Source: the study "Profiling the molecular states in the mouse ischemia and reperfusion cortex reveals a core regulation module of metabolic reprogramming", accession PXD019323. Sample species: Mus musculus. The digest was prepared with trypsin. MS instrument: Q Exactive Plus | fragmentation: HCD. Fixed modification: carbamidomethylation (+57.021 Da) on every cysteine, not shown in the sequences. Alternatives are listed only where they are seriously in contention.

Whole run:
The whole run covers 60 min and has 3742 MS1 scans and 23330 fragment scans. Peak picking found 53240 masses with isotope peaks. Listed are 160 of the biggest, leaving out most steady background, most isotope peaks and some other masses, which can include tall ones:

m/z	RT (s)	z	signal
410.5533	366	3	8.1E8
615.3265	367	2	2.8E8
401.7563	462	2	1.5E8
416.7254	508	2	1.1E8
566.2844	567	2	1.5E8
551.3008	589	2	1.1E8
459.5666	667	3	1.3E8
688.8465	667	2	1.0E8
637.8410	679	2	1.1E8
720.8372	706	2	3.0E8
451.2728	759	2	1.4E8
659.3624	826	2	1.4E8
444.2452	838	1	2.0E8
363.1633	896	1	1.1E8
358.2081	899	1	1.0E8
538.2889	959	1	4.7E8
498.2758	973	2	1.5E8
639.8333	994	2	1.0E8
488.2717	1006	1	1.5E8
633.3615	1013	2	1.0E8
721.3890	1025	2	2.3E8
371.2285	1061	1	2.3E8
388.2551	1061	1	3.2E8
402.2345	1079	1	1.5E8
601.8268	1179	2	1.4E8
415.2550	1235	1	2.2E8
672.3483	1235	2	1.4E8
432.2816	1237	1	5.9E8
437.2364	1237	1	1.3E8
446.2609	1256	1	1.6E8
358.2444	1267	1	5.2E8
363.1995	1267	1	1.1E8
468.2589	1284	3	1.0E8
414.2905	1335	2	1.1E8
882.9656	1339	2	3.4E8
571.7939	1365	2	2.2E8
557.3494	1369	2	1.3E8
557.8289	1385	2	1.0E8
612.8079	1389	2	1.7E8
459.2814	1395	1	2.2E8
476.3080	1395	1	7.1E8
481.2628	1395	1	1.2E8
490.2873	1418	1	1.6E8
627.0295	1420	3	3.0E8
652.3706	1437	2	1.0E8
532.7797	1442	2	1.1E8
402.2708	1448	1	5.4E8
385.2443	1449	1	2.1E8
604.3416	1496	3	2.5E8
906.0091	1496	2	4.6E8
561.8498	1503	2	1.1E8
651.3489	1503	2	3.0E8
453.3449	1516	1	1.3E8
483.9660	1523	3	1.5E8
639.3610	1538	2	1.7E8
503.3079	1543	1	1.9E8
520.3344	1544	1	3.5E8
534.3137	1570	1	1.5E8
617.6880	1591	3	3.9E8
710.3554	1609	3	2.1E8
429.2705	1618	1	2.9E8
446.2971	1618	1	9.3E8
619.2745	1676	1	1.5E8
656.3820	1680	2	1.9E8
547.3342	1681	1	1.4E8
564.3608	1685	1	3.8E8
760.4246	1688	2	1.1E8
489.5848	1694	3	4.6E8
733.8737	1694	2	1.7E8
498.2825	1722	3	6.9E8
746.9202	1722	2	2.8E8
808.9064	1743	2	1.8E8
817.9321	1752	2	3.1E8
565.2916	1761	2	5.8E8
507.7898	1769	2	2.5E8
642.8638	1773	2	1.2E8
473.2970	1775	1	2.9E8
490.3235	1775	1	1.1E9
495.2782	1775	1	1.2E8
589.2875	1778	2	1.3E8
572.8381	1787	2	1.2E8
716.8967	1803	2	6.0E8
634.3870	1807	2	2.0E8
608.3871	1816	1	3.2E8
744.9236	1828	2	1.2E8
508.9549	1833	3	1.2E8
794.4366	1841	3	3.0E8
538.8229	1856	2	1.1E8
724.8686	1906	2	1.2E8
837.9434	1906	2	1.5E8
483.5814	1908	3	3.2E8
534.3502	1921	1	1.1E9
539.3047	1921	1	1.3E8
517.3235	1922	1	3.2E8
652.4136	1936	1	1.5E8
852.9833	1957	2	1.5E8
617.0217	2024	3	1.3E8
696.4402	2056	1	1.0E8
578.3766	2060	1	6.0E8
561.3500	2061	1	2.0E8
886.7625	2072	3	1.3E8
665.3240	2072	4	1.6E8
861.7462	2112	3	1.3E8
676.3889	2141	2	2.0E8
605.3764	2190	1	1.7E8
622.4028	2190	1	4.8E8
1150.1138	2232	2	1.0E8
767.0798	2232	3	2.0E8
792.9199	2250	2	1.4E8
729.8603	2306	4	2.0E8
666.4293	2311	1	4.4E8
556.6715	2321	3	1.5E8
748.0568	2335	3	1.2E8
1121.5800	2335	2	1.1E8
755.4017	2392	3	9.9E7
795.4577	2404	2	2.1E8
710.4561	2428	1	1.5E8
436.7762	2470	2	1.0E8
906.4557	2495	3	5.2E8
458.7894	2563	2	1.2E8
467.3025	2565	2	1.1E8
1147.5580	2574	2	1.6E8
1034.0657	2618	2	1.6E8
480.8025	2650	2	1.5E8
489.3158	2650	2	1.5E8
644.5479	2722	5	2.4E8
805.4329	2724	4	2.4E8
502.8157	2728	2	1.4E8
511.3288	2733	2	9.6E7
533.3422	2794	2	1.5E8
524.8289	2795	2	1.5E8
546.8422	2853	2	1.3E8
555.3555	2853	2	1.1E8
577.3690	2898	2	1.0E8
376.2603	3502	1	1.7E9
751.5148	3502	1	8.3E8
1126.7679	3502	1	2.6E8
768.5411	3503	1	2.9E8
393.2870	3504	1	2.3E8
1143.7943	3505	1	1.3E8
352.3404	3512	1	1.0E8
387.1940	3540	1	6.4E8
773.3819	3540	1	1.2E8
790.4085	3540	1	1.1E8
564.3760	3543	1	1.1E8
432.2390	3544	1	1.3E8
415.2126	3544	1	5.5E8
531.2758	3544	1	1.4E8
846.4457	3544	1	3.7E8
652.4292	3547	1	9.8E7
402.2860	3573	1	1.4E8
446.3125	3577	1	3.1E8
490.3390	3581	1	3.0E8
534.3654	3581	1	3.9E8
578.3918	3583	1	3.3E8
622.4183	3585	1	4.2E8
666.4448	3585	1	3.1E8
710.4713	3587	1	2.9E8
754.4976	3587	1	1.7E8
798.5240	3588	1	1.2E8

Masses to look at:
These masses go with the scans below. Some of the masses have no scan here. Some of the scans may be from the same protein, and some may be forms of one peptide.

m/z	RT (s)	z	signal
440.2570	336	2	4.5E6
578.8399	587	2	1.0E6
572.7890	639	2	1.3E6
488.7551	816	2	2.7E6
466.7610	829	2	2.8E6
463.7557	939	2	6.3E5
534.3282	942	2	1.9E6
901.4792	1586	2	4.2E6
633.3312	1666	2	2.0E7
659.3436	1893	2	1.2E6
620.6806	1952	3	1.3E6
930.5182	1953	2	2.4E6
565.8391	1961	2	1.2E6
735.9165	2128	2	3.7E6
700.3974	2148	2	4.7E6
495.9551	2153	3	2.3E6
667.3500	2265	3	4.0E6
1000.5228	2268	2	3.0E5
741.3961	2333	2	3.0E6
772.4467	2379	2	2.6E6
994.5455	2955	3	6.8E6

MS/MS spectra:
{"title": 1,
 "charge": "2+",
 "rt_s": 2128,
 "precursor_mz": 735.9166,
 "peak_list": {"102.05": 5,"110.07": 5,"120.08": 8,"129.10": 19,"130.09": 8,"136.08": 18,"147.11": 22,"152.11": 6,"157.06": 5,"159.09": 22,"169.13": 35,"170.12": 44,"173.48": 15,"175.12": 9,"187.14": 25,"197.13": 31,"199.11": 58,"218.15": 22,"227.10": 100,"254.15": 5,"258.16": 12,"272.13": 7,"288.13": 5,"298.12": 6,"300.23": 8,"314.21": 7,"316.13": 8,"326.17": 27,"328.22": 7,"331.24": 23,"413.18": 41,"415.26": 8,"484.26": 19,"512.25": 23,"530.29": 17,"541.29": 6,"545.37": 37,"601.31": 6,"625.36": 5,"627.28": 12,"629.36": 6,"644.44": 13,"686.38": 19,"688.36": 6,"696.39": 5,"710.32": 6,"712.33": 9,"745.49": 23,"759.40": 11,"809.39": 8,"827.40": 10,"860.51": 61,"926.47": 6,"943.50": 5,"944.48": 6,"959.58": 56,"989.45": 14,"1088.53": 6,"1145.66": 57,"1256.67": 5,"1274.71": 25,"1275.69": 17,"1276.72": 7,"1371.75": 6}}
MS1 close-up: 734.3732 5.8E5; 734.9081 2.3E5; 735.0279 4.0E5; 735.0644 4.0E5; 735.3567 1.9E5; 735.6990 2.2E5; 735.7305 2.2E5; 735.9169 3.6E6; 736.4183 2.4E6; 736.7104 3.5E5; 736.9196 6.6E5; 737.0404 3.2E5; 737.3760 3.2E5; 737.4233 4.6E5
Peak assignments: internal PE 227.10, y7 860.51, internal PE-CO 199.11, y9 1145.66, y8 959.58, internal PEW 413.18, y4 545.37, a2 169.13, b2 197.13, b3 326.17, y10 1274.71, b4 512.25, y3 331.24, y6 745.49, imm. W 159.09, y2 218.15, y1 147.11, y1-H2O 129.10, y11 2+ 686.38, a4 484.26, internal DTVK[hydroxyisobutyryl] 530.29, y5 644.44, internal PEWVD 627.28, b7 827.40, y1-NH3 130.09, internal K[hydroxyisobutyryl]L-CO 300.23, b7-H2O 809.39, internal EW 316.13, internal TVK[hydroxyisobutyryl] 415.26, y3-NH3 314.21, internal K[hydroxyisobutyryl]L 328.22, internal EW-H2O 298.12, b8 926.47, y11 1371.75, internal EW-CO 288.13, imm. E 102.05
Assignment: VPEWVDTVK[hydroxyisobutyryl]LAK (fairly confident, 90%)

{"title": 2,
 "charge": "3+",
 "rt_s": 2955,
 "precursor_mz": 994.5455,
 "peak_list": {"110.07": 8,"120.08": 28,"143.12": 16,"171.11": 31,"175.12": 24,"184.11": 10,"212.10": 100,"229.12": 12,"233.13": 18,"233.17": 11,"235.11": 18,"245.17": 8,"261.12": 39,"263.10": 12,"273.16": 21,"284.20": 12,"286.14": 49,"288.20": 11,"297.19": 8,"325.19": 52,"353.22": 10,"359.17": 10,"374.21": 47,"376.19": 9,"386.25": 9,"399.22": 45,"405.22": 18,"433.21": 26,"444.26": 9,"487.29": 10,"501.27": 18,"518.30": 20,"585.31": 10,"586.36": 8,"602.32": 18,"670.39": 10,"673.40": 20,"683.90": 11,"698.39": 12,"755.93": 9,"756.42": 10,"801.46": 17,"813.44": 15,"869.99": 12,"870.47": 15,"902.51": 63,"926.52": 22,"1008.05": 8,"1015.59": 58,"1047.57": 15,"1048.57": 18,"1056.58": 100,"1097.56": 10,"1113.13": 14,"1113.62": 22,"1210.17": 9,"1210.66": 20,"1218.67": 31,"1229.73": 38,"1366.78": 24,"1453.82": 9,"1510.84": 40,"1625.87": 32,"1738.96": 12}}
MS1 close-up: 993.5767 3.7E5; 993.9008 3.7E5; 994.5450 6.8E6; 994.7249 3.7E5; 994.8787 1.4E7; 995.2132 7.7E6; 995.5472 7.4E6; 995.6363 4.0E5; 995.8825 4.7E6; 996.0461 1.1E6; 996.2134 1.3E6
Peak assignments: y18 2+ 1056.58, internal PN 212.10, y8 902.51, y9 1015.59, internal PNL 325.19, internal GLD 286.14, internal LPY 374.21, b4 399.22, y13 1510.84, internal PY 261.12, y10 1229.73, y14 1625.87, b2 171.11, y21 2+ 1218.67, imm. F 120.08, internal GLDF 433.21, y11 1366.78, y1 175.12, y19 2+ M+1 1113.62, y16 2+ 926.52, y6 673.40, internal PY-CO 233.13, internal DF-CO 235.11, internal PYLID 602.32, y7 801.46, a2 143.12, y14 2+ 813.44, y18-H2O 2+ 1047.57, b8 870.47, y19 2+ 1113.13, internal LD 229.12, b3 284.20, internal DF 263.10, internal PNLPYL 698.39, y15 2+ 869.99, y15 1738.96, y2 288.20, y11 2+ 683.90, internal LPYL 487.29, internal FPN 359.17, y13 2+ M+1 756.42, internal PN-CO 184.11, internal PNLPY 585.31, y21-NH3 2+ 1210.17, y13 2+ 755.93, y12 1453.82, internal LDF 376.19, imm. H 110.07, y17 2+ 1008.05, y5 586.36
Assignment: LGLDFPNLPYLIDGSHK[hydroxyisobutyryl]ITQSNAILR (fairly confident, 90%)

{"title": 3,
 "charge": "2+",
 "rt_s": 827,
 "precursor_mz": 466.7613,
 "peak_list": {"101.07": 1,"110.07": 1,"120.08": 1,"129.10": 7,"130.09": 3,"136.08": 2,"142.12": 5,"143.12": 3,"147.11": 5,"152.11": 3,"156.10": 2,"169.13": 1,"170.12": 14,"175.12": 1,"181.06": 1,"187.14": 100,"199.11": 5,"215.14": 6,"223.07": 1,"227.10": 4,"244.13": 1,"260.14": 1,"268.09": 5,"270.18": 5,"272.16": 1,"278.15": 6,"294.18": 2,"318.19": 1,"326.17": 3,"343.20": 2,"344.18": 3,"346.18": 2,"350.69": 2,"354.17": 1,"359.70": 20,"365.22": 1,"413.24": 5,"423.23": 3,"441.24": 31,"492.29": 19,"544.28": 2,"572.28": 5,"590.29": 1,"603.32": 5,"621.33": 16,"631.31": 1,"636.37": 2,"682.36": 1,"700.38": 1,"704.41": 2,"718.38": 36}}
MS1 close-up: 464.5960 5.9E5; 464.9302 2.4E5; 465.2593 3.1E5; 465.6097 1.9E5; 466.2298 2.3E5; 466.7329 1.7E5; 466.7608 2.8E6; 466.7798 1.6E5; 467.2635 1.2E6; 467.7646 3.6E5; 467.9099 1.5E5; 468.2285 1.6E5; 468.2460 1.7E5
Peak assignments: a2 187.14, y5 718.38, b4 441.24, y5 2+ 359.70, y3 492.29, y4 621.33, y1-H2O 129.10, b2 215.14, y2 278.15, internal PEK[hydroxyisobutyryl]M 572.28, y1 147.11, internal PE-CO 199.11, y4-H2O 603.32, a4 413.24, internal PE 227.10, internal EK[hydroxyisobutyryl]-H2O 326.17, internal EK[hydroxyisobutyryl] 344.18, y1-NH3 130.09, b4-H2O 423.23, y5-H2O 2+ 350.69, internal K[hydroxyisobutyryl]M 346.18, b3-H2O 294.18, y5-H2O 700.38, internal K[hydroxyisobutyryl]M-CO 318.19, y2-H2O 260.14
Assignment: TIPEK[hydroxyisobutyryl]MK (fairly confident, 90%)

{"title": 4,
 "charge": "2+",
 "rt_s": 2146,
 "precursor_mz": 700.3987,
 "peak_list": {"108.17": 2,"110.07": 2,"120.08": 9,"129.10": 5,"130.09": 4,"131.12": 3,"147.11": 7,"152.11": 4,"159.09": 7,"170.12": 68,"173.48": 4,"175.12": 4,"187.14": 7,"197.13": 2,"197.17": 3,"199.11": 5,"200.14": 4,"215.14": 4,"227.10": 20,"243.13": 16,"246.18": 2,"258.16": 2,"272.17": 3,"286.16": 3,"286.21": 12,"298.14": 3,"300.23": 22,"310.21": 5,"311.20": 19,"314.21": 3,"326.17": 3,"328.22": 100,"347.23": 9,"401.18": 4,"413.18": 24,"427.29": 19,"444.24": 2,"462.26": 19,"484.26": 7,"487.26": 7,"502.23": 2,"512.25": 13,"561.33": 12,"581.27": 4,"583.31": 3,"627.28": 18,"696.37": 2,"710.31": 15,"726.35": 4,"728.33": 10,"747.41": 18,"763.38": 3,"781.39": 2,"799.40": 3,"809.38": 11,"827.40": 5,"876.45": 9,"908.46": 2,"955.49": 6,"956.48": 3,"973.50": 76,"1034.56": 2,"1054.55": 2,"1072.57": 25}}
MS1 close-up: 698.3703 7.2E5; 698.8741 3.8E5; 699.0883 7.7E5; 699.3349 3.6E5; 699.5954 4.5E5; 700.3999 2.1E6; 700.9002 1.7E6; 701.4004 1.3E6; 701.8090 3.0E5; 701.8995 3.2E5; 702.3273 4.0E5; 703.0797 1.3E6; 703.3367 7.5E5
Peak assignments: b2 328.22, y8 973.50, y9 1072.57, internal PEW 413.18, a2 300.23, internal PE 227.10, b3 427.29, b2-NH3 311.20, y4 462.26, y6 747.41, internal PEWVD 627.28, internal VPEW 512.25, y5 561.33, internal K[hydroxyisobutyryl]V-CO 286.21, internal PEWVDT 728.33, y3 347.23, y7 876.45, y8 2+ 487.26, y1 147.11, imm. W 159.09, y8-H2O 955.49, y1-H2O 129.10, internal PE-CO 199.11, b2-H2O 310.21, internal WVD 401.18, y1-NH3 130.09, internal WV 286.16, internal K[hydroxyisobutyryl]V 314.21, internal VPE 326.17, y8-NH3 956.48, internal VP 197.13, y2 246.18, y4-H2O 444.24, y9-H2O 1054.55, internal WV-CO 258.16, internal WVDT 502.23
Assignment: LK[hydroxyisobutyryl]VPEWVDTVK (fairly confident, 90%)

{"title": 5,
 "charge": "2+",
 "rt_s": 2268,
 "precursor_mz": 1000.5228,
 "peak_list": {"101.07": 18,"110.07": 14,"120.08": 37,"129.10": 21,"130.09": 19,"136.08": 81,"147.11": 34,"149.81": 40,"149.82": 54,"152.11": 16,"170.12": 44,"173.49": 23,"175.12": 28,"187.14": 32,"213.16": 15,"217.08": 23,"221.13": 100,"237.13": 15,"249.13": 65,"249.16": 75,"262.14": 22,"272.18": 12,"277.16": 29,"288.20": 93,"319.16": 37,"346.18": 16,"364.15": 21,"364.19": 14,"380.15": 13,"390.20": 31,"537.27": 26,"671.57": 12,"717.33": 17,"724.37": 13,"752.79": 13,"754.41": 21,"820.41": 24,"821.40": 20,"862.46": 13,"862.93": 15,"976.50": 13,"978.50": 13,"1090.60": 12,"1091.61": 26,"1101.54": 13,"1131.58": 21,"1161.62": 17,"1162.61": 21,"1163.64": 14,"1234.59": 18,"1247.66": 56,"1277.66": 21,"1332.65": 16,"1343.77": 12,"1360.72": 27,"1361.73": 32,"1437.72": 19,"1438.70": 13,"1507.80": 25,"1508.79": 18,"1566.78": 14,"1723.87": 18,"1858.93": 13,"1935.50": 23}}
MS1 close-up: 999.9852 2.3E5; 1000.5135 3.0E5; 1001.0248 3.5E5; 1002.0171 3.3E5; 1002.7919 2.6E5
Peak assignments: imm. Y 136.08, a2 249.16, y10 1247.66, imm. F 120.08, y3 319.16, y1 147.11, y11 M+1 1361.73, y4 390.20, b2 277.16, y11 1360.72, y5 537.27, y12 1507.80, y7 820.41, y2 262.14, y1-H2O 129.10, y12 2+ 754.41, b9-H2O 1162.61, y1-NH3 130.09, y14 1723.87, b3-H2O 346.18, b3 364.19, y8 976.50, y14 2+ 862.46, internal YSE 380.15
Assignment: LYSEFLGK[hydroxyisobutyryl]RPWFAGDK (fairly confident, 85%)

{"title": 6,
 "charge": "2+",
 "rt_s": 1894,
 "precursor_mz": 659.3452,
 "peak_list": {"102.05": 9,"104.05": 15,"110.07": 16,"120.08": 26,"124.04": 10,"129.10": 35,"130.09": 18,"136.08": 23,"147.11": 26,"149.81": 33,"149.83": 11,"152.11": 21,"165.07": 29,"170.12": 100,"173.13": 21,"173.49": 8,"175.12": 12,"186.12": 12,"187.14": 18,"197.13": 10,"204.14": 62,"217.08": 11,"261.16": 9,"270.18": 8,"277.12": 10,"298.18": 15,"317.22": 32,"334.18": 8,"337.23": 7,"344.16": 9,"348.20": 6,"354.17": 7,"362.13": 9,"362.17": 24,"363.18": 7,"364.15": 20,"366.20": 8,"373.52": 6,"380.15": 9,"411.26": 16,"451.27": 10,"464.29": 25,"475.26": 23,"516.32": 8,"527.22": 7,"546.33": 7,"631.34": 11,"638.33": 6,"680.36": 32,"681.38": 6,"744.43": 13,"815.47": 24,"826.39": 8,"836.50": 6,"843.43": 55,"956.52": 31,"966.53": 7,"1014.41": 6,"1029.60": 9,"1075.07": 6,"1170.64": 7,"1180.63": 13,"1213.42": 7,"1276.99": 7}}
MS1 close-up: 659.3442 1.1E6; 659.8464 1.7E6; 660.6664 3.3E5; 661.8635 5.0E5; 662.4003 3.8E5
Peak assignments: y2 204.14, y7 843.43, y1-H2O 129.10, y6 680.36, y3 317.22, y8 956.52, imm. F 120.08, y1 147.11, y4 464.29, b2 362.17, imm. Y 136.08, b3 475.26, internal SEF 364.15, y1-NH3 130.09, b3-CH4SO 411.26, b2-CH4SO 298.18, imm. M 104.05, y2-H2O 186.12, internal SE 217.08, internal EF 277.12, internal FL 261.16, internal YSE 380.15, imm. E 102.05, b2-H2O 344.16, a2 334.18, y7-NH3 826.39, y9 1170.64, b5 2+ 363.18, b5-H2O 2+ 354.17, b4 638.33
Assignment: M[Oxidation]K[hydroxyisobutyryl]LYSEFLGK (fairly confident, 90%)

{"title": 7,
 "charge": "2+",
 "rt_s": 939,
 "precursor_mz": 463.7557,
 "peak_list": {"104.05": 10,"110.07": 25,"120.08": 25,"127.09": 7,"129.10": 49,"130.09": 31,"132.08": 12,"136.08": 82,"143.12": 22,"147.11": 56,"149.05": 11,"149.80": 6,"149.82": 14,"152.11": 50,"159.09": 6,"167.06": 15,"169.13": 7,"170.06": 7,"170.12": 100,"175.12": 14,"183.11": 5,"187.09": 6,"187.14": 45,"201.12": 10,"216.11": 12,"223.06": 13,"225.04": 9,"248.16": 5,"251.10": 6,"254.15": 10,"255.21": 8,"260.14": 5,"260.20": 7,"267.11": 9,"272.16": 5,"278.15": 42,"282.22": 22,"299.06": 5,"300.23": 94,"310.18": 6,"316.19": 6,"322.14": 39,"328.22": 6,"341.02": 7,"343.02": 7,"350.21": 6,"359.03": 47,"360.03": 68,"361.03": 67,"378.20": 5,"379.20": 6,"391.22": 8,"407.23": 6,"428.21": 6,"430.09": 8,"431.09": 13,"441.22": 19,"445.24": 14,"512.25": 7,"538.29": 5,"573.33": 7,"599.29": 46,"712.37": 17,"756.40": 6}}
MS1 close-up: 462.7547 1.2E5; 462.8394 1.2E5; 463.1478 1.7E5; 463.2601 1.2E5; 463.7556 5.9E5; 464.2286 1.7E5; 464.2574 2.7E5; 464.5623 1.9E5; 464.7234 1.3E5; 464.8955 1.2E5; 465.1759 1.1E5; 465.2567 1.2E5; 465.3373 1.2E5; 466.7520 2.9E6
Peak assignments: a2 300.23, imm. Y 136.08, y1 147.11, y1-H2O 129.10, y5 599.29, a1 187.14, y2 278.15, internal SAY 322.14, y1-NH3 130.09, y3 441.22, y6 712.37, imm. M 104.05, internal ISA-H2O 254.15, y4 512.25, b2 328.22, y2-H2O 260.14, internal ISA 272.16
Assignment: K[hydroxyisobutyryl]ISAYMK (fairly confident, 90%)

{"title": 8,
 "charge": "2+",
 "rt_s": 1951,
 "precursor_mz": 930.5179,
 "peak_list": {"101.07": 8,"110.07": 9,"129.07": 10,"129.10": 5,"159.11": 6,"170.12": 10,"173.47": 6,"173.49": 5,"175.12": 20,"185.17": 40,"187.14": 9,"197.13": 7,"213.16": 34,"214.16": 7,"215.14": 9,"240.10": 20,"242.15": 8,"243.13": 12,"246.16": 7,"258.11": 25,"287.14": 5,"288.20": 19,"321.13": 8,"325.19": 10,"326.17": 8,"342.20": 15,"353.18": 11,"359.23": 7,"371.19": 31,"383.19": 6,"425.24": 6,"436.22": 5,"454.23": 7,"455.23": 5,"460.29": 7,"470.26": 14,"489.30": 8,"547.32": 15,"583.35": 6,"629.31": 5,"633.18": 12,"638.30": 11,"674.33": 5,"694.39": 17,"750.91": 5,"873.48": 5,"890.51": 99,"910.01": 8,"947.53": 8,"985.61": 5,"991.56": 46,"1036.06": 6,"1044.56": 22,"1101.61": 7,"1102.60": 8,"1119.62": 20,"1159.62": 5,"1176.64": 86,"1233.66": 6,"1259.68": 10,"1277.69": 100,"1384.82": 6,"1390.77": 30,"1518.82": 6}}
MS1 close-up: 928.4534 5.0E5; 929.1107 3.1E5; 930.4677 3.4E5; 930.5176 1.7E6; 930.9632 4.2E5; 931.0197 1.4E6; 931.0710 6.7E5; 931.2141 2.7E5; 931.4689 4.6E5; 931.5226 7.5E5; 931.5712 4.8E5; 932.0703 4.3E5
Peak assignments: y11 1277.69, y7 890.51, y10 1176.64, y8 991.56, a2 185.17, b2 213.16, internal LEQ 371.19, y12 1390.77, internal EQ 258.11, y9 1119.62, internal EQ-H2O 240.10, y1 175.12, y5 694.39, b3 342.20, y4 547.32, b4 470.26, internal LE 243.13, internal LEQ-H2O 353.18, y11-H2O 1259.68, internal LT-CO 187.14, internal LT 215.14, imm. Q 101.07, y9-NH3 1102.60, internal QL 242.15, internal QL-CO 214.16, y3 460.29, internal PV 197.13, y9-H2O 1101.61, y2 246.16, b5 583.35, y13 1518.82, y7-NH3 873.48, internal TGQ 287.14, y10-NH3 1159.62, y13-H2O 2+ 750.91
Assignment: VLEQLTGQTPVFSK[hydroxyisobutyryl]AR (fairly confident, 90%)

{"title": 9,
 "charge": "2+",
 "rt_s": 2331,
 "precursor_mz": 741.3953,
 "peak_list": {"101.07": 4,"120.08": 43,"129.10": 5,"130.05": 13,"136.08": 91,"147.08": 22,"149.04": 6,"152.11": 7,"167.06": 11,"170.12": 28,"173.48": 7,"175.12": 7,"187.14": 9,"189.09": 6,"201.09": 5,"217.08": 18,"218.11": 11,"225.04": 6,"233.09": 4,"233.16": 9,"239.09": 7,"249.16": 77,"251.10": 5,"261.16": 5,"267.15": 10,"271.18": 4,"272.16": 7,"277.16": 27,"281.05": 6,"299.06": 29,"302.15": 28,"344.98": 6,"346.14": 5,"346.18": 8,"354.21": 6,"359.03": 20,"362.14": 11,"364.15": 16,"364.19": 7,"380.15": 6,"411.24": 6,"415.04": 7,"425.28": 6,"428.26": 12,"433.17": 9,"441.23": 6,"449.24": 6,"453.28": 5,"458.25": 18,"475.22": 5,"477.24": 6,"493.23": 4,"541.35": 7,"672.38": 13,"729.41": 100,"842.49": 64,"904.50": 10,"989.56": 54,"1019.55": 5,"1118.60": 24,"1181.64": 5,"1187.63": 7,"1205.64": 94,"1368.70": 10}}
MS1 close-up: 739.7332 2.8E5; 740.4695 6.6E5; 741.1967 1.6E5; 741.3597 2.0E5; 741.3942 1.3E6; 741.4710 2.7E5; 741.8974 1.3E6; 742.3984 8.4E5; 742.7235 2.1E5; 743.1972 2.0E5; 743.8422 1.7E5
Relative to scan 5, the neutral mass is about 518.25 Da lighter. Shared peaks include that scan's b2 and b3. Shifted by that mass: scan 5's y8 to 458.25 (y3 here), y10 to 729.41 (y5 here), y12 to 989.56 (y7 here), y14 to 1205.64 (y9 here).
Peak assignments: y5 729.41, y9 1205.64, imm. Y 136.08, a2 249.16, y6 842.49, y7 989.56, imm. F 120.08, y2 302.15, b2 277.16, y8 1118.60, internal SE 217.08, y3 458.25, y4 672.38, internal GK[hydroxyisobutyryl]R 428.26, internal YSE-H2O 362.14, y10 1368.70, internal FL-CO 233.16, b3-H2O 346.18, internal GK[hydroxyisobutyryl] 272.16, internal LGK[hydroxyisobutyryl]R 541.35, b3 364.19, y9-H2O 1187.63, internal SE-CO 189.09, internal YSE 380.15, internal SEFL 477.24, y3-NH3 441.23, internal YS 251.10, internal FL 261.16, b4-H2O 475.22, b4 493.23, internal YS-H2O 233.09
Assignment: LYSEFLGK[hydroxyisobutyryl]RPW (fairly confident, 90%)

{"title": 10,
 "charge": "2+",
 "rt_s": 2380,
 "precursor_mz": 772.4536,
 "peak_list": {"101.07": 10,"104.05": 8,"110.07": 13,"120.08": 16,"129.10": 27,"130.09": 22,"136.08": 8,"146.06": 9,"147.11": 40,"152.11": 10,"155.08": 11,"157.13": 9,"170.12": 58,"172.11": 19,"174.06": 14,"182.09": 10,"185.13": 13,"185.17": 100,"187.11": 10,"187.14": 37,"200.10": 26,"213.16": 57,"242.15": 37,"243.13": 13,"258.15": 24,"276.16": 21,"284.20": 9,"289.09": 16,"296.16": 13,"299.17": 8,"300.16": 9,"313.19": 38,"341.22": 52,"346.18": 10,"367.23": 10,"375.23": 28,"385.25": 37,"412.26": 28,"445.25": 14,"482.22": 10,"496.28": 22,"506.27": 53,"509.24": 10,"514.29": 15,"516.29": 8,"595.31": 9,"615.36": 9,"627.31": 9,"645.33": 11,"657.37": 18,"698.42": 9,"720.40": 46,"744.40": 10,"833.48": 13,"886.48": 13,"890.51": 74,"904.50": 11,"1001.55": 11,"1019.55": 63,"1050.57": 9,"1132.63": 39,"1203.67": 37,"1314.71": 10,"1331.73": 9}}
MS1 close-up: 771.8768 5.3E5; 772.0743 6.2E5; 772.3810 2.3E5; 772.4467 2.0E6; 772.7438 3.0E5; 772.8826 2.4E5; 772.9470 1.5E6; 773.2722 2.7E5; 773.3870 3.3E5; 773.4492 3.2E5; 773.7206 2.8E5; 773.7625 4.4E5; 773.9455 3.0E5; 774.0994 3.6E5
Peak assignments: a2 185.17, y7 890.51, y8 1019.55, b2 213.16, y4 506.27, b3 341.22, y5 720.40, y1 147.11, y9 1132.63, internal LQA 313.19, y10 1203.67, internal LQ 242.15, internal GLK[hydroxyisobutyryl] 385.25, y3 375.23, b4 412.26, y1-H2O 129.10, internal QA 200.10, y2-H2O 258.15, y1-NH3 130.09, y2 276.16, internal QA-CO 172.11, y11-H2O 2+ 657.37, internal EGLK[hydroxyisobutyryl] 514.29, internal K[hydroxyisobutyryl]MV 445.25, y6 833.48, internal LE 243.13, internal AL 185.13, y8-H2O 1001.55, y11-NH3 1314.71, internal K[hydroxyisobutyryl]M 346.18, imm. Q 101.07, internal AL-CO 157.13, y11 1331.73, internal LEG 300.16, imm. M 104.05, internal GLK[hydroxyisobutyryl]M 516.29
Assignment: VLQALEGLK[hydroxyisobutyryl]MVEK (fairly confident, 90%)

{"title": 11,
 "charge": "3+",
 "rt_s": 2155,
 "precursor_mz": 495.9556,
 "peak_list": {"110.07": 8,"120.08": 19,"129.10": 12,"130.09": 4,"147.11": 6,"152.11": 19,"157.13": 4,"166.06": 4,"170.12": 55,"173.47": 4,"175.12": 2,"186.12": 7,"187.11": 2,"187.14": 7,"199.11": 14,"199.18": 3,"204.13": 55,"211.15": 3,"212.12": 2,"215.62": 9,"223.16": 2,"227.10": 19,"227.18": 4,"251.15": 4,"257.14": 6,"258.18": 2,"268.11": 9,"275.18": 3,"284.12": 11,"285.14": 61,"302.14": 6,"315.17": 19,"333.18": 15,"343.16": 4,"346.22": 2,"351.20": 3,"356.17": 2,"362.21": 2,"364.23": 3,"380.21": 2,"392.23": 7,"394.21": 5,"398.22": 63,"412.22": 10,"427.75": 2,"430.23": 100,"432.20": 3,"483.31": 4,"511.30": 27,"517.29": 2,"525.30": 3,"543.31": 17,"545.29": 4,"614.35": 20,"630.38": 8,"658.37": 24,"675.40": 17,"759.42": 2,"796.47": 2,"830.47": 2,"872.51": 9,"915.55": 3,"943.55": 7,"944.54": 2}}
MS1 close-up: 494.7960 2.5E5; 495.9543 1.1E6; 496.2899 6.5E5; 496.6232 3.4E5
Peak assignments: y4 430.23, b3 398.22, b2 285.14, y2 204.13, b4 511.30, b5 658.37, y6 614.35, internal PE 227.10, y3-H2O 315.17, imm. F 120.08, y5 543.31, y3 333.18, internal PE-CO 199.11, y1-H2O 129.10, internal PEG 284.12, y4-H2O 412.22, y4 2+ 215.62, b6 872.51, a5 630.38, imm. H 110.07, b7 943.55, y2-H2O 186.12, a2 257.14, y1 147.11, internal HI 251.15, a4 483.31, y1-NH3 130.09, internal IL 227.18, internal HIL 364.23, y5-H2O 525.30, a7 915.55, internal LP 211.15, internal IL-CO 199.18, internal FK[hydroxyisobutyryl] 362.21, b3-H2O 380.21, internal HI-CO 223.16, b6-H2O 2+ 427.75, y2-NH3 187.11
Assignment: FHILFK[hydroxyisobutyryl]ALPEGK (fairly confident, 90%)

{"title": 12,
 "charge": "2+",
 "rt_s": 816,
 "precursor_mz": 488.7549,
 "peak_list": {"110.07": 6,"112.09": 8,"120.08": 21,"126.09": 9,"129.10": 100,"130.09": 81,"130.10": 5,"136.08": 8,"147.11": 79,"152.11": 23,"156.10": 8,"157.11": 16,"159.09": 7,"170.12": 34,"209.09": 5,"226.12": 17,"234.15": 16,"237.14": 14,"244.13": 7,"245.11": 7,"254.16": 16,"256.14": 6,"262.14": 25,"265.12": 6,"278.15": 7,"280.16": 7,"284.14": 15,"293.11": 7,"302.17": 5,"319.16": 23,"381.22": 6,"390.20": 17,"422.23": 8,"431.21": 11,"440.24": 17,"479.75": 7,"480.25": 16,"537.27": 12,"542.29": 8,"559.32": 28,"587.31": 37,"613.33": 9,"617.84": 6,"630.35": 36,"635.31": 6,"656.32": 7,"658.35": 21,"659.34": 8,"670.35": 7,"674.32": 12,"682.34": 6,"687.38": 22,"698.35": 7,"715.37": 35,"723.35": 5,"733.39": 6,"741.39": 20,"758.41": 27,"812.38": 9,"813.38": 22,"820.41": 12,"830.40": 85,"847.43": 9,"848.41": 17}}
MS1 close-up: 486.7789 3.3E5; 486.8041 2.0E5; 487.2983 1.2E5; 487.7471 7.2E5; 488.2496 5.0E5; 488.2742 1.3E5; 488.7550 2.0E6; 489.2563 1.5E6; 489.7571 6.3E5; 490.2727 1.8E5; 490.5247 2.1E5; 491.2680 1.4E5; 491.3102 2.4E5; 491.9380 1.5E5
Relative to scan 5, the neutral mass is about 1023.54 Da lighter. Shared peaks include that scan's y1, y2, y3, y4, y5 and y7.
Peak assignments: y1-H2O 129.10, b7 830.40, y1-NH3 130.09, y1 147.11, b4 587.31, a5 630.35, b6 715.37, a4 559.32, y2 262.14, y3 319.16, a6 687.38, b7-NH3 813.38, imm. F 120.08, b5 658.35, y4 390.20, b3 440.24, precursor-NH3 2+ 480.25, b2 254.16, internal PW 284.14, b2-NH3 237.14, y5 537.27, y7 820.41, internal PWF 431.21, b7-H2O 812.38, b3-H2O 422.23, imm. R-NH3 112.09, precursor-H2O 2+ 479.75, b6-NH3 698.35, imm. W 159.09, y2-NH3 245.11, y2-H2O 244.13, internal PW-CO 256.14, y1-H2O M+1 130.10, y6 723.35
Assignment: RPWFAGDK (confident, 99%)

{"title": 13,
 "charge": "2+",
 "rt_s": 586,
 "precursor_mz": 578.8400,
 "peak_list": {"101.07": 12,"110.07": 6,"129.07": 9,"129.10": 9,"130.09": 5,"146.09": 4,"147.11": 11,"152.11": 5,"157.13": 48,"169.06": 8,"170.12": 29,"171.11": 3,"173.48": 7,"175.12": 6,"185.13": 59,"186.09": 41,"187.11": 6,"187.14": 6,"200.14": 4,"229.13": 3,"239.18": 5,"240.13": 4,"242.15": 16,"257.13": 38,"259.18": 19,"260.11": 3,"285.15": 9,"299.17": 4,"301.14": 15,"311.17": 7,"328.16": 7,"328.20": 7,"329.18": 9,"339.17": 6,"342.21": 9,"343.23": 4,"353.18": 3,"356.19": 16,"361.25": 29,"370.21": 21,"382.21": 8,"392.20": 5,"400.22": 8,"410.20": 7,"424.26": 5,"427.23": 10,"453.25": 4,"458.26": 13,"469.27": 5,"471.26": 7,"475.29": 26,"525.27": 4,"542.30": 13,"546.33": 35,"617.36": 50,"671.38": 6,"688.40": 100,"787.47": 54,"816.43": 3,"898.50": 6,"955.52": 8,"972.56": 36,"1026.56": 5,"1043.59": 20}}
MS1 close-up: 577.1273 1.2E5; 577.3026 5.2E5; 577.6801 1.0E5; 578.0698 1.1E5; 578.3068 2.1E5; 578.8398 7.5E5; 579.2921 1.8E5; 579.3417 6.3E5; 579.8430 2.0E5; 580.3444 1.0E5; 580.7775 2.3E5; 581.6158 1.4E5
Peak assignments: y6 688.40, b2 185.13, y7 787.47, y5 617.36, a2 157.13, internal GQ 186.09, internal AGQ 257.13, y9 972.56, y4 546.33, y2 361.25, y3 475.29, b4 370.21, y10 1043.59, internal AGQV 356.19, b3 242.15, imm. Q 101.07, y1 147.11, internal GQV 285.15, y1-H2O 129.10, internal NK[hydroxyisobutyryl] 329.18, internal AG 129.07, a4 342.21, y9-NH3 955.52, internal ANK[hydroxyisobutyryl] 400.22, internal AAAN 328.16, internal AANK[hydroxyisobutyryl] 471.26, y8-NH3 898.50, y6-NH3 671.38, y1-NH3 130.09, y10-NH3 1026.56, y2-H2O 343.23, internal QVA 299.17, internal VA 171.11, b4-NH3 353.18
Assignment: IAGQVAAANK[hydroxyisobutyryl]K (fairly confident, 90%)

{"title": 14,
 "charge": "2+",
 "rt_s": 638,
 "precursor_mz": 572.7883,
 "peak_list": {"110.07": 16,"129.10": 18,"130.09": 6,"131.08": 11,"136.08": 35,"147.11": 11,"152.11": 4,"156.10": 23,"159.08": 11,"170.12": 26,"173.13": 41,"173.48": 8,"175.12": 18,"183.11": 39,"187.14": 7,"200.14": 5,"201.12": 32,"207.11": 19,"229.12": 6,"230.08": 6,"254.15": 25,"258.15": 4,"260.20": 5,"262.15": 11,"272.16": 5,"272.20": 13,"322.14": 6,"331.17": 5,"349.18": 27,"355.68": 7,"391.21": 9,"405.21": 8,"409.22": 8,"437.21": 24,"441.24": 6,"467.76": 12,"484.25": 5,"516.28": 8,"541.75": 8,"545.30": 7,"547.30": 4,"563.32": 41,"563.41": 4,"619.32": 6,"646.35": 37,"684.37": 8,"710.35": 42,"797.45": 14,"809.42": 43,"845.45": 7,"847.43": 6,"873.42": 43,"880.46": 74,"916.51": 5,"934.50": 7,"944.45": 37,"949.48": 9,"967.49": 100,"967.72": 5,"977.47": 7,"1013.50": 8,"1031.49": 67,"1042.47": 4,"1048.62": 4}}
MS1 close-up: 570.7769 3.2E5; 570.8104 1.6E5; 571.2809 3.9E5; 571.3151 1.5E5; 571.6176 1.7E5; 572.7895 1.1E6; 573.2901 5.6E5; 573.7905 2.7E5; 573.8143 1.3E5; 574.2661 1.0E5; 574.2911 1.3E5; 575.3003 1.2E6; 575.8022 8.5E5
Peak assignments: y8-CH4SO 967.49, y7-CH4SO 880.46, y8 1031.49, y6-CH4SO 809.42, y6 873.42, y5 710.35, y4 563.32, a2 173.13, b2-H2O 183.11, y5-CH4SO 646.35, y7 944.45, imm. Y 136.08, b2 201.12, y3 349.18, b3-H2O 254.15, y6 2+ 437.21, y1 175.12, y2 262.15, internal SA 159.08, internal SA-CO 131.08, y6-CH4SO 2+ 405.21, y5 2+ 355.68, internal SAY 322.14, b3 272.16
Assignment: ISAYM[Oxidation]K[hydroxyisobutyryl]SSR (fairly confident, 90%)

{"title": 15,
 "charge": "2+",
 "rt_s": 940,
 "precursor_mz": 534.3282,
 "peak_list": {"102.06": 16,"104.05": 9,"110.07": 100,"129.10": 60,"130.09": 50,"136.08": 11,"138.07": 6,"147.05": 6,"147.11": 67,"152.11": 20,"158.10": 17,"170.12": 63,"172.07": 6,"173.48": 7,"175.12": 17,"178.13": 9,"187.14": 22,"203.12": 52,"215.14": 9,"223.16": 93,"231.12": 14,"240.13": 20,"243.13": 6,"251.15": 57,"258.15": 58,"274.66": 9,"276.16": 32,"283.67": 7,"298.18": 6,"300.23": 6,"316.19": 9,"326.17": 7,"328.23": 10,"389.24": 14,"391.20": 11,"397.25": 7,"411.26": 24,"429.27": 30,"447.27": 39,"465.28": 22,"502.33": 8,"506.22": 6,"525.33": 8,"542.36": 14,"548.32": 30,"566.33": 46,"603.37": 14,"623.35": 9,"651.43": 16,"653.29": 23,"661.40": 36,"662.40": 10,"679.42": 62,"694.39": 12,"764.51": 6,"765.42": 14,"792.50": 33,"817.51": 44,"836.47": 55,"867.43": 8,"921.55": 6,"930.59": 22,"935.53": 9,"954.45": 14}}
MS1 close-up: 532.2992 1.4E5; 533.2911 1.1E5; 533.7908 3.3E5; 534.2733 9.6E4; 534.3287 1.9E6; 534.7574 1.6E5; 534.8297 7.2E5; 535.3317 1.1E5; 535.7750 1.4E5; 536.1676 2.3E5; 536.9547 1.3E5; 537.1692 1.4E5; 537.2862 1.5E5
Peak assignments: imm. H 110.07, a2 223.16, y1 147.11, b5 679.42, y1-H2O 129.10, y2-H2O 258.15, b2 251.15, y1-NH3 130.09, b4 566.33, y6 817.51, b3-H2O 447.27, b5-H2O 661.40, b6 792.50, y2 276.16, b4-H2O 548.32, internal IK[hydroxyisobutyryl]T 429.27, internal IK[hydroxyisobutyryl]T-H2O 411.26, b3 465.28, y7 930.59, internal TL-CO 187.14, imm. E 102.06, a5 651.43, internal IK[hydroxyisobutyryl]TL 542.36, y3 389.24, y5 603.37, b5-NH3 662.40, internal IK[hydroxyisobutyryl] 328.23, internal K[hydroxyisobutyryl]T 316.19, internal TL 215.14, b4-H2O 2+ 274.66, y4 502.33, precursor-H2O 2+ 525.33, b4 2+ 283.67, b7 921.55, a6 764.51, internal IE 243.13, internal K[hydroxyisobutyryl]T-H2O 298.18, internal IK[hydroxyisobutyryl]-CO 300.23
Assignment: HIK[hydroxyisobutyryl]TLIEK (fairly confident, 90%)

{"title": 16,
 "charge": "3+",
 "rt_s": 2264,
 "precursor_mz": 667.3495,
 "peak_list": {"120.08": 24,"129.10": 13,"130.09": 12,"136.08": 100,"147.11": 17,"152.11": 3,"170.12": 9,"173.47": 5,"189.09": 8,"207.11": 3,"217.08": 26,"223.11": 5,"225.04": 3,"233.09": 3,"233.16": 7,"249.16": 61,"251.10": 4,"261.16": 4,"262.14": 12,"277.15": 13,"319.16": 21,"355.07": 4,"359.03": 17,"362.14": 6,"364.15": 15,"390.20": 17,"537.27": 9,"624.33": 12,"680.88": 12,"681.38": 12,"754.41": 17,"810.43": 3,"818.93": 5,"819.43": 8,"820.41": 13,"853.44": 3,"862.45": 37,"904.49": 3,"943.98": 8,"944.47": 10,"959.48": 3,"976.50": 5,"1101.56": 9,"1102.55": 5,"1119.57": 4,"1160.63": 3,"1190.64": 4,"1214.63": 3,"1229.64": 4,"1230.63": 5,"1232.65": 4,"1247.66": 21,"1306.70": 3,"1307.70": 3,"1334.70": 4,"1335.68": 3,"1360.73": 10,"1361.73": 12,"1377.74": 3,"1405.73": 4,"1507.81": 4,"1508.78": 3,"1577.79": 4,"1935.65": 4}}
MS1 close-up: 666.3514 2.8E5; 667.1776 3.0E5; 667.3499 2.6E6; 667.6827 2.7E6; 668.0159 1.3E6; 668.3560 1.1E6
Same neutral mass as scan 5, at another charge and at about the same time. The peaks in common include that scan's y5, y7, y8, y10, y11, y12, y12 2+ and y14 2+.
Peak assignments: imm. Y 136.08, a2 249.16, y14 2+ 862.45, internal SE 217.08, imm. F 120.08, y3 319.16, y10 1247.66, y4 390.20, y1 147.11, y12 2+ 754.41, internal SEF 364.15, y1-H2O 129.10, b2 277.15, y7 820.41, y11 2+ M+1 681.38, y10 2+ 624.33, y2 262.14, y1-NH3 130.09, y11 M+1 1361.73, y11 2+ 680.88, y11 1360.73, y5 537.27, y13 2+ M+1 819.43, internal SE-CO 189.09, y15 2+ 943.98, internal FL-CO 233.16, y10-NH3 1230.63, y13 2+ 818.93, y8 976.50, internal YS-CO 223.11, internal FL 261.16, y9 1190.64, y10-H2O 1229.64, y12 1507.81, internal YS 251.10, y14-H2O 2+ 853.44, y8-NH3 959.48, y13-NH3 2+ 810.43, internal YS-H2O 233.09
Assignment: LYSEFLGK[hydroxyisobutyryl]RPWFAGDK (fairly confident, 90%)

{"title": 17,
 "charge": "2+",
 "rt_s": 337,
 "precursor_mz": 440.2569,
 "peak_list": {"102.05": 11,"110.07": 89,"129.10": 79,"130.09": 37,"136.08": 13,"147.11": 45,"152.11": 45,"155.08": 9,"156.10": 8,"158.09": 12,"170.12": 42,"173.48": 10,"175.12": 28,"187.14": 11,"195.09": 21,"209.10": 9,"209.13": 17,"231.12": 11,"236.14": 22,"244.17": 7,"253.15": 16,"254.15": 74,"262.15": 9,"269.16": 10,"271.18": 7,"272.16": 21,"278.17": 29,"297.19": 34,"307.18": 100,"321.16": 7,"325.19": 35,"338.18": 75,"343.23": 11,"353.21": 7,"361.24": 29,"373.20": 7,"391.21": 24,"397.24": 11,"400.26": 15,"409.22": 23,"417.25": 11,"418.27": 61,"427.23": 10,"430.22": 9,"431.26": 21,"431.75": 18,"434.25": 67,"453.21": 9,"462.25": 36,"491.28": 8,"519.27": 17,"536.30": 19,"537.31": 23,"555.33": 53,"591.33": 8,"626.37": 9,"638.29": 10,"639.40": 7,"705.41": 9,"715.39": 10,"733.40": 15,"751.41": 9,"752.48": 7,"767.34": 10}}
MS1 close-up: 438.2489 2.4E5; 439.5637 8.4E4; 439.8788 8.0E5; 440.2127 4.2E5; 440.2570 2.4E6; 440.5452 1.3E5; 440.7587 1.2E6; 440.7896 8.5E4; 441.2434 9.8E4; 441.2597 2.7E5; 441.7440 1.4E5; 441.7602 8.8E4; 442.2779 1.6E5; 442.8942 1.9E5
Peak assignments: y1-H2O 129.10, a4 434.25, y3 418.27, y1 147.11, y1-NH3 130.09, b4 462.25, y2 361.24, precursor-H2O 2+ 431.26, precursor-NH3 2+ 431.75, b5 519.27, y3-H2O 400.26, b6 733.40, y2-H2O 343.23, b6-H2O 715.39, a6 705.41, a5 491.28
Assignment: TGRFGK[hydroxyisobutyryl]K (fairly confident, 90%)

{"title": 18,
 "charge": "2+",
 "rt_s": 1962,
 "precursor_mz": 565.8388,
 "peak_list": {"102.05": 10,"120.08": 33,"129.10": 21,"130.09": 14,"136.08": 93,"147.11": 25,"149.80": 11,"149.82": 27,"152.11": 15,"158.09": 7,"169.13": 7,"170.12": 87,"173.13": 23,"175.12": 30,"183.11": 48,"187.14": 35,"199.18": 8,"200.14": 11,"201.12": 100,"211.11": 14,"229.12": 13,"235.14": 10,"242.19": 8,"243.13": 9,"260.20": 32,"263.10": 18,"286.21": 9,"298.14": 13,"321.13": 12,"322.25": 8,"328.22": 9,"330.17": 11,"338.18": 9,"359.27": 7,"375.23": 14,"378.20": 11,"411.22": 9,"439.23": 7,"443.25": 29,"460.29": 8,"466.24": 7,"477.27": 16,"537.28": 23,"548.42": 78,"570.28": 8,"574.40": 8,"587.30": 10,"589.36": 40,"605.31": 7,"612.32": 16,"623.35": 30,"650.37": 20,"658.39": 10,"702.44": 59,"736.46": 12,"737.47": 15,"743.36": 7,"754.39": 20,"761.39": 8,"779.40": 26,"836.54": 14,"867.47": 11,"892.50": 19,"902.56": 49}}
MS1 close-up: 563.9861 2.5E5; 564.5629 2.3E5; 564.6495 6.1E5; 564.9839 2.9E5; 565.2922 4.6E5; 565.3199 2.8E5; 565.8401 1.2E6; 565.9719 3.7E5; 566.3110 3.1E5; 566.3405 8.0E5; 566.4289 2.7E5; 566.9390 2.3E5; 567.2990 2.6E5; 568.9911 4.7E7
Peak assignments: a2 201.12, y5 702.44, y7 902.56, y4 589.36, y2 260.20, y1 147.11, y1-H2O 129.10, b2-H2O 211.11, y1-NH3 130.09, y3 375.23, b2 229.12, b3-H2O 298.14, a1 102.05, b4-H2O 411.22, y2-H2O 242.19
Assignment: EVSLLK[hydroxyisobutyryl]DLK (fairly confident, 90%)

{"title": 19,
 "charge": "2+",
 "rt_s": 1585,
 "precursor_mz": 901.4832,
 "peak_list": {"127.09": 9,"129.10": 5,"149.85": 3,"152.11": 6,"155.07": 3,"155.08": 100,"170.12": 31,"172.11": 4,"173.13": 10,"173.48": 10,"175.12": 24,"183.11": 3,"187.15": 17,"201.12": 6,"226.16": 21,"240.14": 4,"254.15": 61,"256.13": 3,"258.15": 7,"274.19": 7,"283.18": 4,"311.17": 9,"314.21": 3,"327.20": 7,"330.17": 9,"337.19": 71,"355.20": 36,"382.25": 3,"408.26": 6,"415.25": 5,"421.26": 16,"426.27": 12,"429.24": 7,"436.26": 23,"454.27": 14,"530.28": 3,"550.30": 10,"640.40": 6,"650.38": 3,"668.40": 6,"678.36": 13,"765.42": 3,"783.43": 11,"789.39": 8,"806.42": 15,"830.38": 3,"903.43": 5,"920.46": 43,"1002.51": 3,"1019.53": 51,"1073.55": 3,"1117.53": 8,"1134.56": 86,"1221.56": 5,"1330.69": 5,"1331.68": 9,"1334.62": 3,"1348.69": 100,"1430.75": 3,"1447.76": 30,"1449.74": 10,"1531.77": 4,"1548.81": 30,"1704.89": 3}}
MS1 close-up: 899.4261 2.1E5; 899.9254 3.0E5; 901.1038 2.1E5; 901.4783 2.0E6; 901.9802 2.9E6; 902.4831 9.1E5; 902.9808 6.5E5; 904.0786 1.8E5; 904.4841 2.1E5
Peak assignments: y10 1348.69, b2 155.08, y9 1134.56, b4-H2O 337.19, b3 254.15, y8 1019.53, y7 920.46, b4 355.20, y11 1447.76, y12 1548.81, y1 175.12, b5-H2O 436.26, a3 226.16, y3 421.26, y6 806.42, b5 454.27, y5 678.36, a5 426.27, b7 783.43, y4 550.30, internal VT-CO 173.13, a2 127.09, internal K[hydroxyisobutyryl]D 330.17, y9-NH3 1117.53, y6-NH3 789.39, internal VK[hydroxyisobutyryl]D 429.24, y2 274.19, a4 327.20, internal GVT 258.15, internal VT 201.12, b6 668.40, a6 640.40, y7-NH3 903.43, internal TVK[hydroxyisobutyryl] 415.25, y10-H2O 1330.69, y12-NH3 1531.77, internal GVT-H2O 240.14, y8-NH3 1002.51, internal VT-H2O 183.11, y14 1704.89, b7-H2O 765.42, internal TVK[hydroxyisobutyryl]D 530.28, b6-H2O 650.38, internal VK[hydroxyisobutyryl] 314.21
Assignment: PGVTVK[hydroxyisobutyryl]DVNQQEFVR (fairly confident, 90%)

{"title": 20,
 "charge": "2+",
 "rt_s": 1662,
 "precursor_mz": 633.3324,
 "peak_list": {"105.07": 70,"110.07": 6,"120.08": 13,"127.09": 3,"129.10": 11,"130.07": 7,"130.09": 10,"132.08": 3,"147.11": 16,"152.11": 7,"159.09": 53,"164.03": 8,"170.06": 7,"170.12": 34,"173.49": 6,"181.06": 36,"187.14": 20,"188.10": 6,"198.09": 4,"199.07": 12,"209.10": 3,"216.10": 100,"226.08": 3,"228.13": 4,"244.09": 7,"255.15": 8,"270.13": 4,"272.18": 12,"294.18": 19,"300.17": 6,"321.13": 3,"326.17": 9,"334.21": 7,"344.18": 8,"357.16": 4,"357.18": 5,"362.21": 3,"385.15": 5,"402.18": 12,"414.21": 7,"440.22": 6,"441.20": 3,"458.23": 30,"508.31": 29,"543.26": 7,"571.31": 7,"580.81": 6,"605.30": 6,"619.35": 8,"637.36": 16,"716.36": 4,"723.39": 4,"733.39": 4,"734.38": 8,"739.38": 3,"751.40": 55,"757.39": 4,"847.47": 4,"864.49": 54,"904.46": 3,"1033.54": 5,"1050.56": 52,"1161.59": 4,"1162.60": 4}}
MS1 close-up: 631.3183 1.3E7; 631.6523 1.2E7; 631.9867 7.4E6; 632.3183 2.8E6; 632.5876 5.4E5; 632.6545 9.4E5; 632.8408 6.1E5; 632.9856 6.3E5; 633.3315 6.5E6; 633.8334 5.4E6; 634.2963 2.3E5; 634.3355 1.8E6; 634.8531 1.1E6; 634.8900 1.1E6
Peak assignments: b2 216.10, y5 751.40, y6 864.49, imm. W 159.09, y7 1050.56, internal NEK[hydroxyisobutyryl] 458.23, y3 508.31, y2 294.18, y1 147.11, y4 637.36, imm. F 120.08, b3 402.18, internal WL-CO 272.18, b2-NH3 199.07, y1-H2O 129.10, y1-NH3 130.09, internal EK[hydroxyisobutyryl]-H2O 326.17, y4-H2O 619.35, internal EK[hydroxyisobutyryl] 344.18, y5-NH3 734.38, internal NE 244.09, internal LNEK[hydroxyisobutyryl] 571.31, internal WLN 414.21, internal WLNE 543.26, internal K[hydroxyisobutyryl]F-CO 334.21, a2 188.10, y8-H2O 2+ 580.81, internal NEK[hydroxyisobutyryl]-H2O 440.22, internal NEK[hydroxyisobutyryl]F 605.30, internal WL 300.17, b3-NH3 385.15, y7-NH3 1033.54, internal LNE 357.18, y8-NH3 M+1 1162.60, b2-H2O 198.09, internal LN 228.13, y5-H2O 733.39, y8-NH3 1161.59, internal K[hydroxyisobutyryl]F 362.21, internal NE-H2O 226.08
Assignment: SQWLNEK[hydroxyisobutyryl]FK (fairly confident, 90%)

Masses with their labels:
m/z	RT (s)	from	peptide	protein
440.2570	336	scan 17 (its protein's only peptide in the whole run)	TGRFGK[hydroxyisobutyryl]K	Ddx25 (rests on one peptide)
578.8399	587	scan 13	IAGQVAAANK[hydroxyisobutyryl]K	Rps19
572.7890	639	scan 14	ISAYM[Oxidation]K[hydroxyisobutyryl]SSR	Gstm1 (or a close relative)
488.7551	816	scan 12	RPWFAGDK	Gstm1 (or a close relative)
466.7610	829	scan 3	TIPEK[hydroxyisobutyryl]MK	Gstm1
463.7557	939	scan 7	K[hydroxyisobutyryl]ISAYMK	Gstm1 (or a close relative)
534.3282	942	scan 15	HIK[hydroxyisobutyryl]TLIEK	Clu
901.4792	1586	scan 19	PGVTVK[hydroxyisobutyryl]DVNQQEFVR	Rps19
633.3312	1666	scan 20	SQWLNEK[hydroxyisobutyryl]FK	Gstm1 (or a close relative)
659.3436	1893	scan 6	M[Oxidation]K[hydroxyisobutyryl]LYSEFLGK	Gstm1 (or a close relative)
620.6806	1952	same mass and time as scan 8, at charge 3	VLEQLTGQTPVFSK[hydroxyisobutyryl]AR	Rpl11
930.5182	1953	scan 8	VLEQLTGQTPVFSK[hydroxyisobutyryl]AR	Rpl11
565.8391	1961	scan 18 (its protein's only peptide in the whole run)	EVSLLK[hydroxyisobutyryl]DLK	Cdk18 (or a close relative) (rests on one peptide)
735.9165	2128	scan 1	VPEWVDTVK[hydroxyisobutyryl]LAK	Rps19
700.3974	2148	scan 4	LK[hydroxyisobutyryl]VPEWVDTVK	Rps19
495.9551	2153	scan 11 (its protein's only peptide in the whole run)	FHILFK[hydroxyisobutyryl]ALPEGK	L1cam (rests on one peptide)
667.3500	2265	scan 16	LYSEFLGK[hydroxyisobutyryl]RPWFAGDK	Gstm1 (or a close relative)
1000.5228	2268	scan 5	LYSEFLGK[hydroxyisobutyryl]RPWFAGDK	Gstm1 (or a close relative)
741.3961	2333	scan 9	LYSEFLGK[hydroxyisobutyryl]RPW	Gstm1 (or a close relative)
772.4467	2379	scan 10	VLQALEGLK[hydroxyisobutyryl]MVEK	Rps19
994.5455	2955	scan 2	LGLDFPNLPYLIDGSHK[hydroxyisobutyryl]ITQSNAILR	Gstm1 (or a close relative)

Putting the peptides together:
- Scans 1, 4, 10, 13 and 19: 5 peptides of Small ribosomal subunit protein eS19 (Rps19, Q9CZX8). These scans cover residues 2-16, 28-41, 103-115 and 134-144 of its 145 residues.
- Scans 2, 3, 5, 6, 7, 9, 12, 14, 16 and 20: 9 peptides of Glutathione S-transferase Mu 1 (Gstm1, P10649). These scans cover residues 44-78, 130-152 and 193-202 of its 218 residues. 8 of the peptides could also come from a close relative.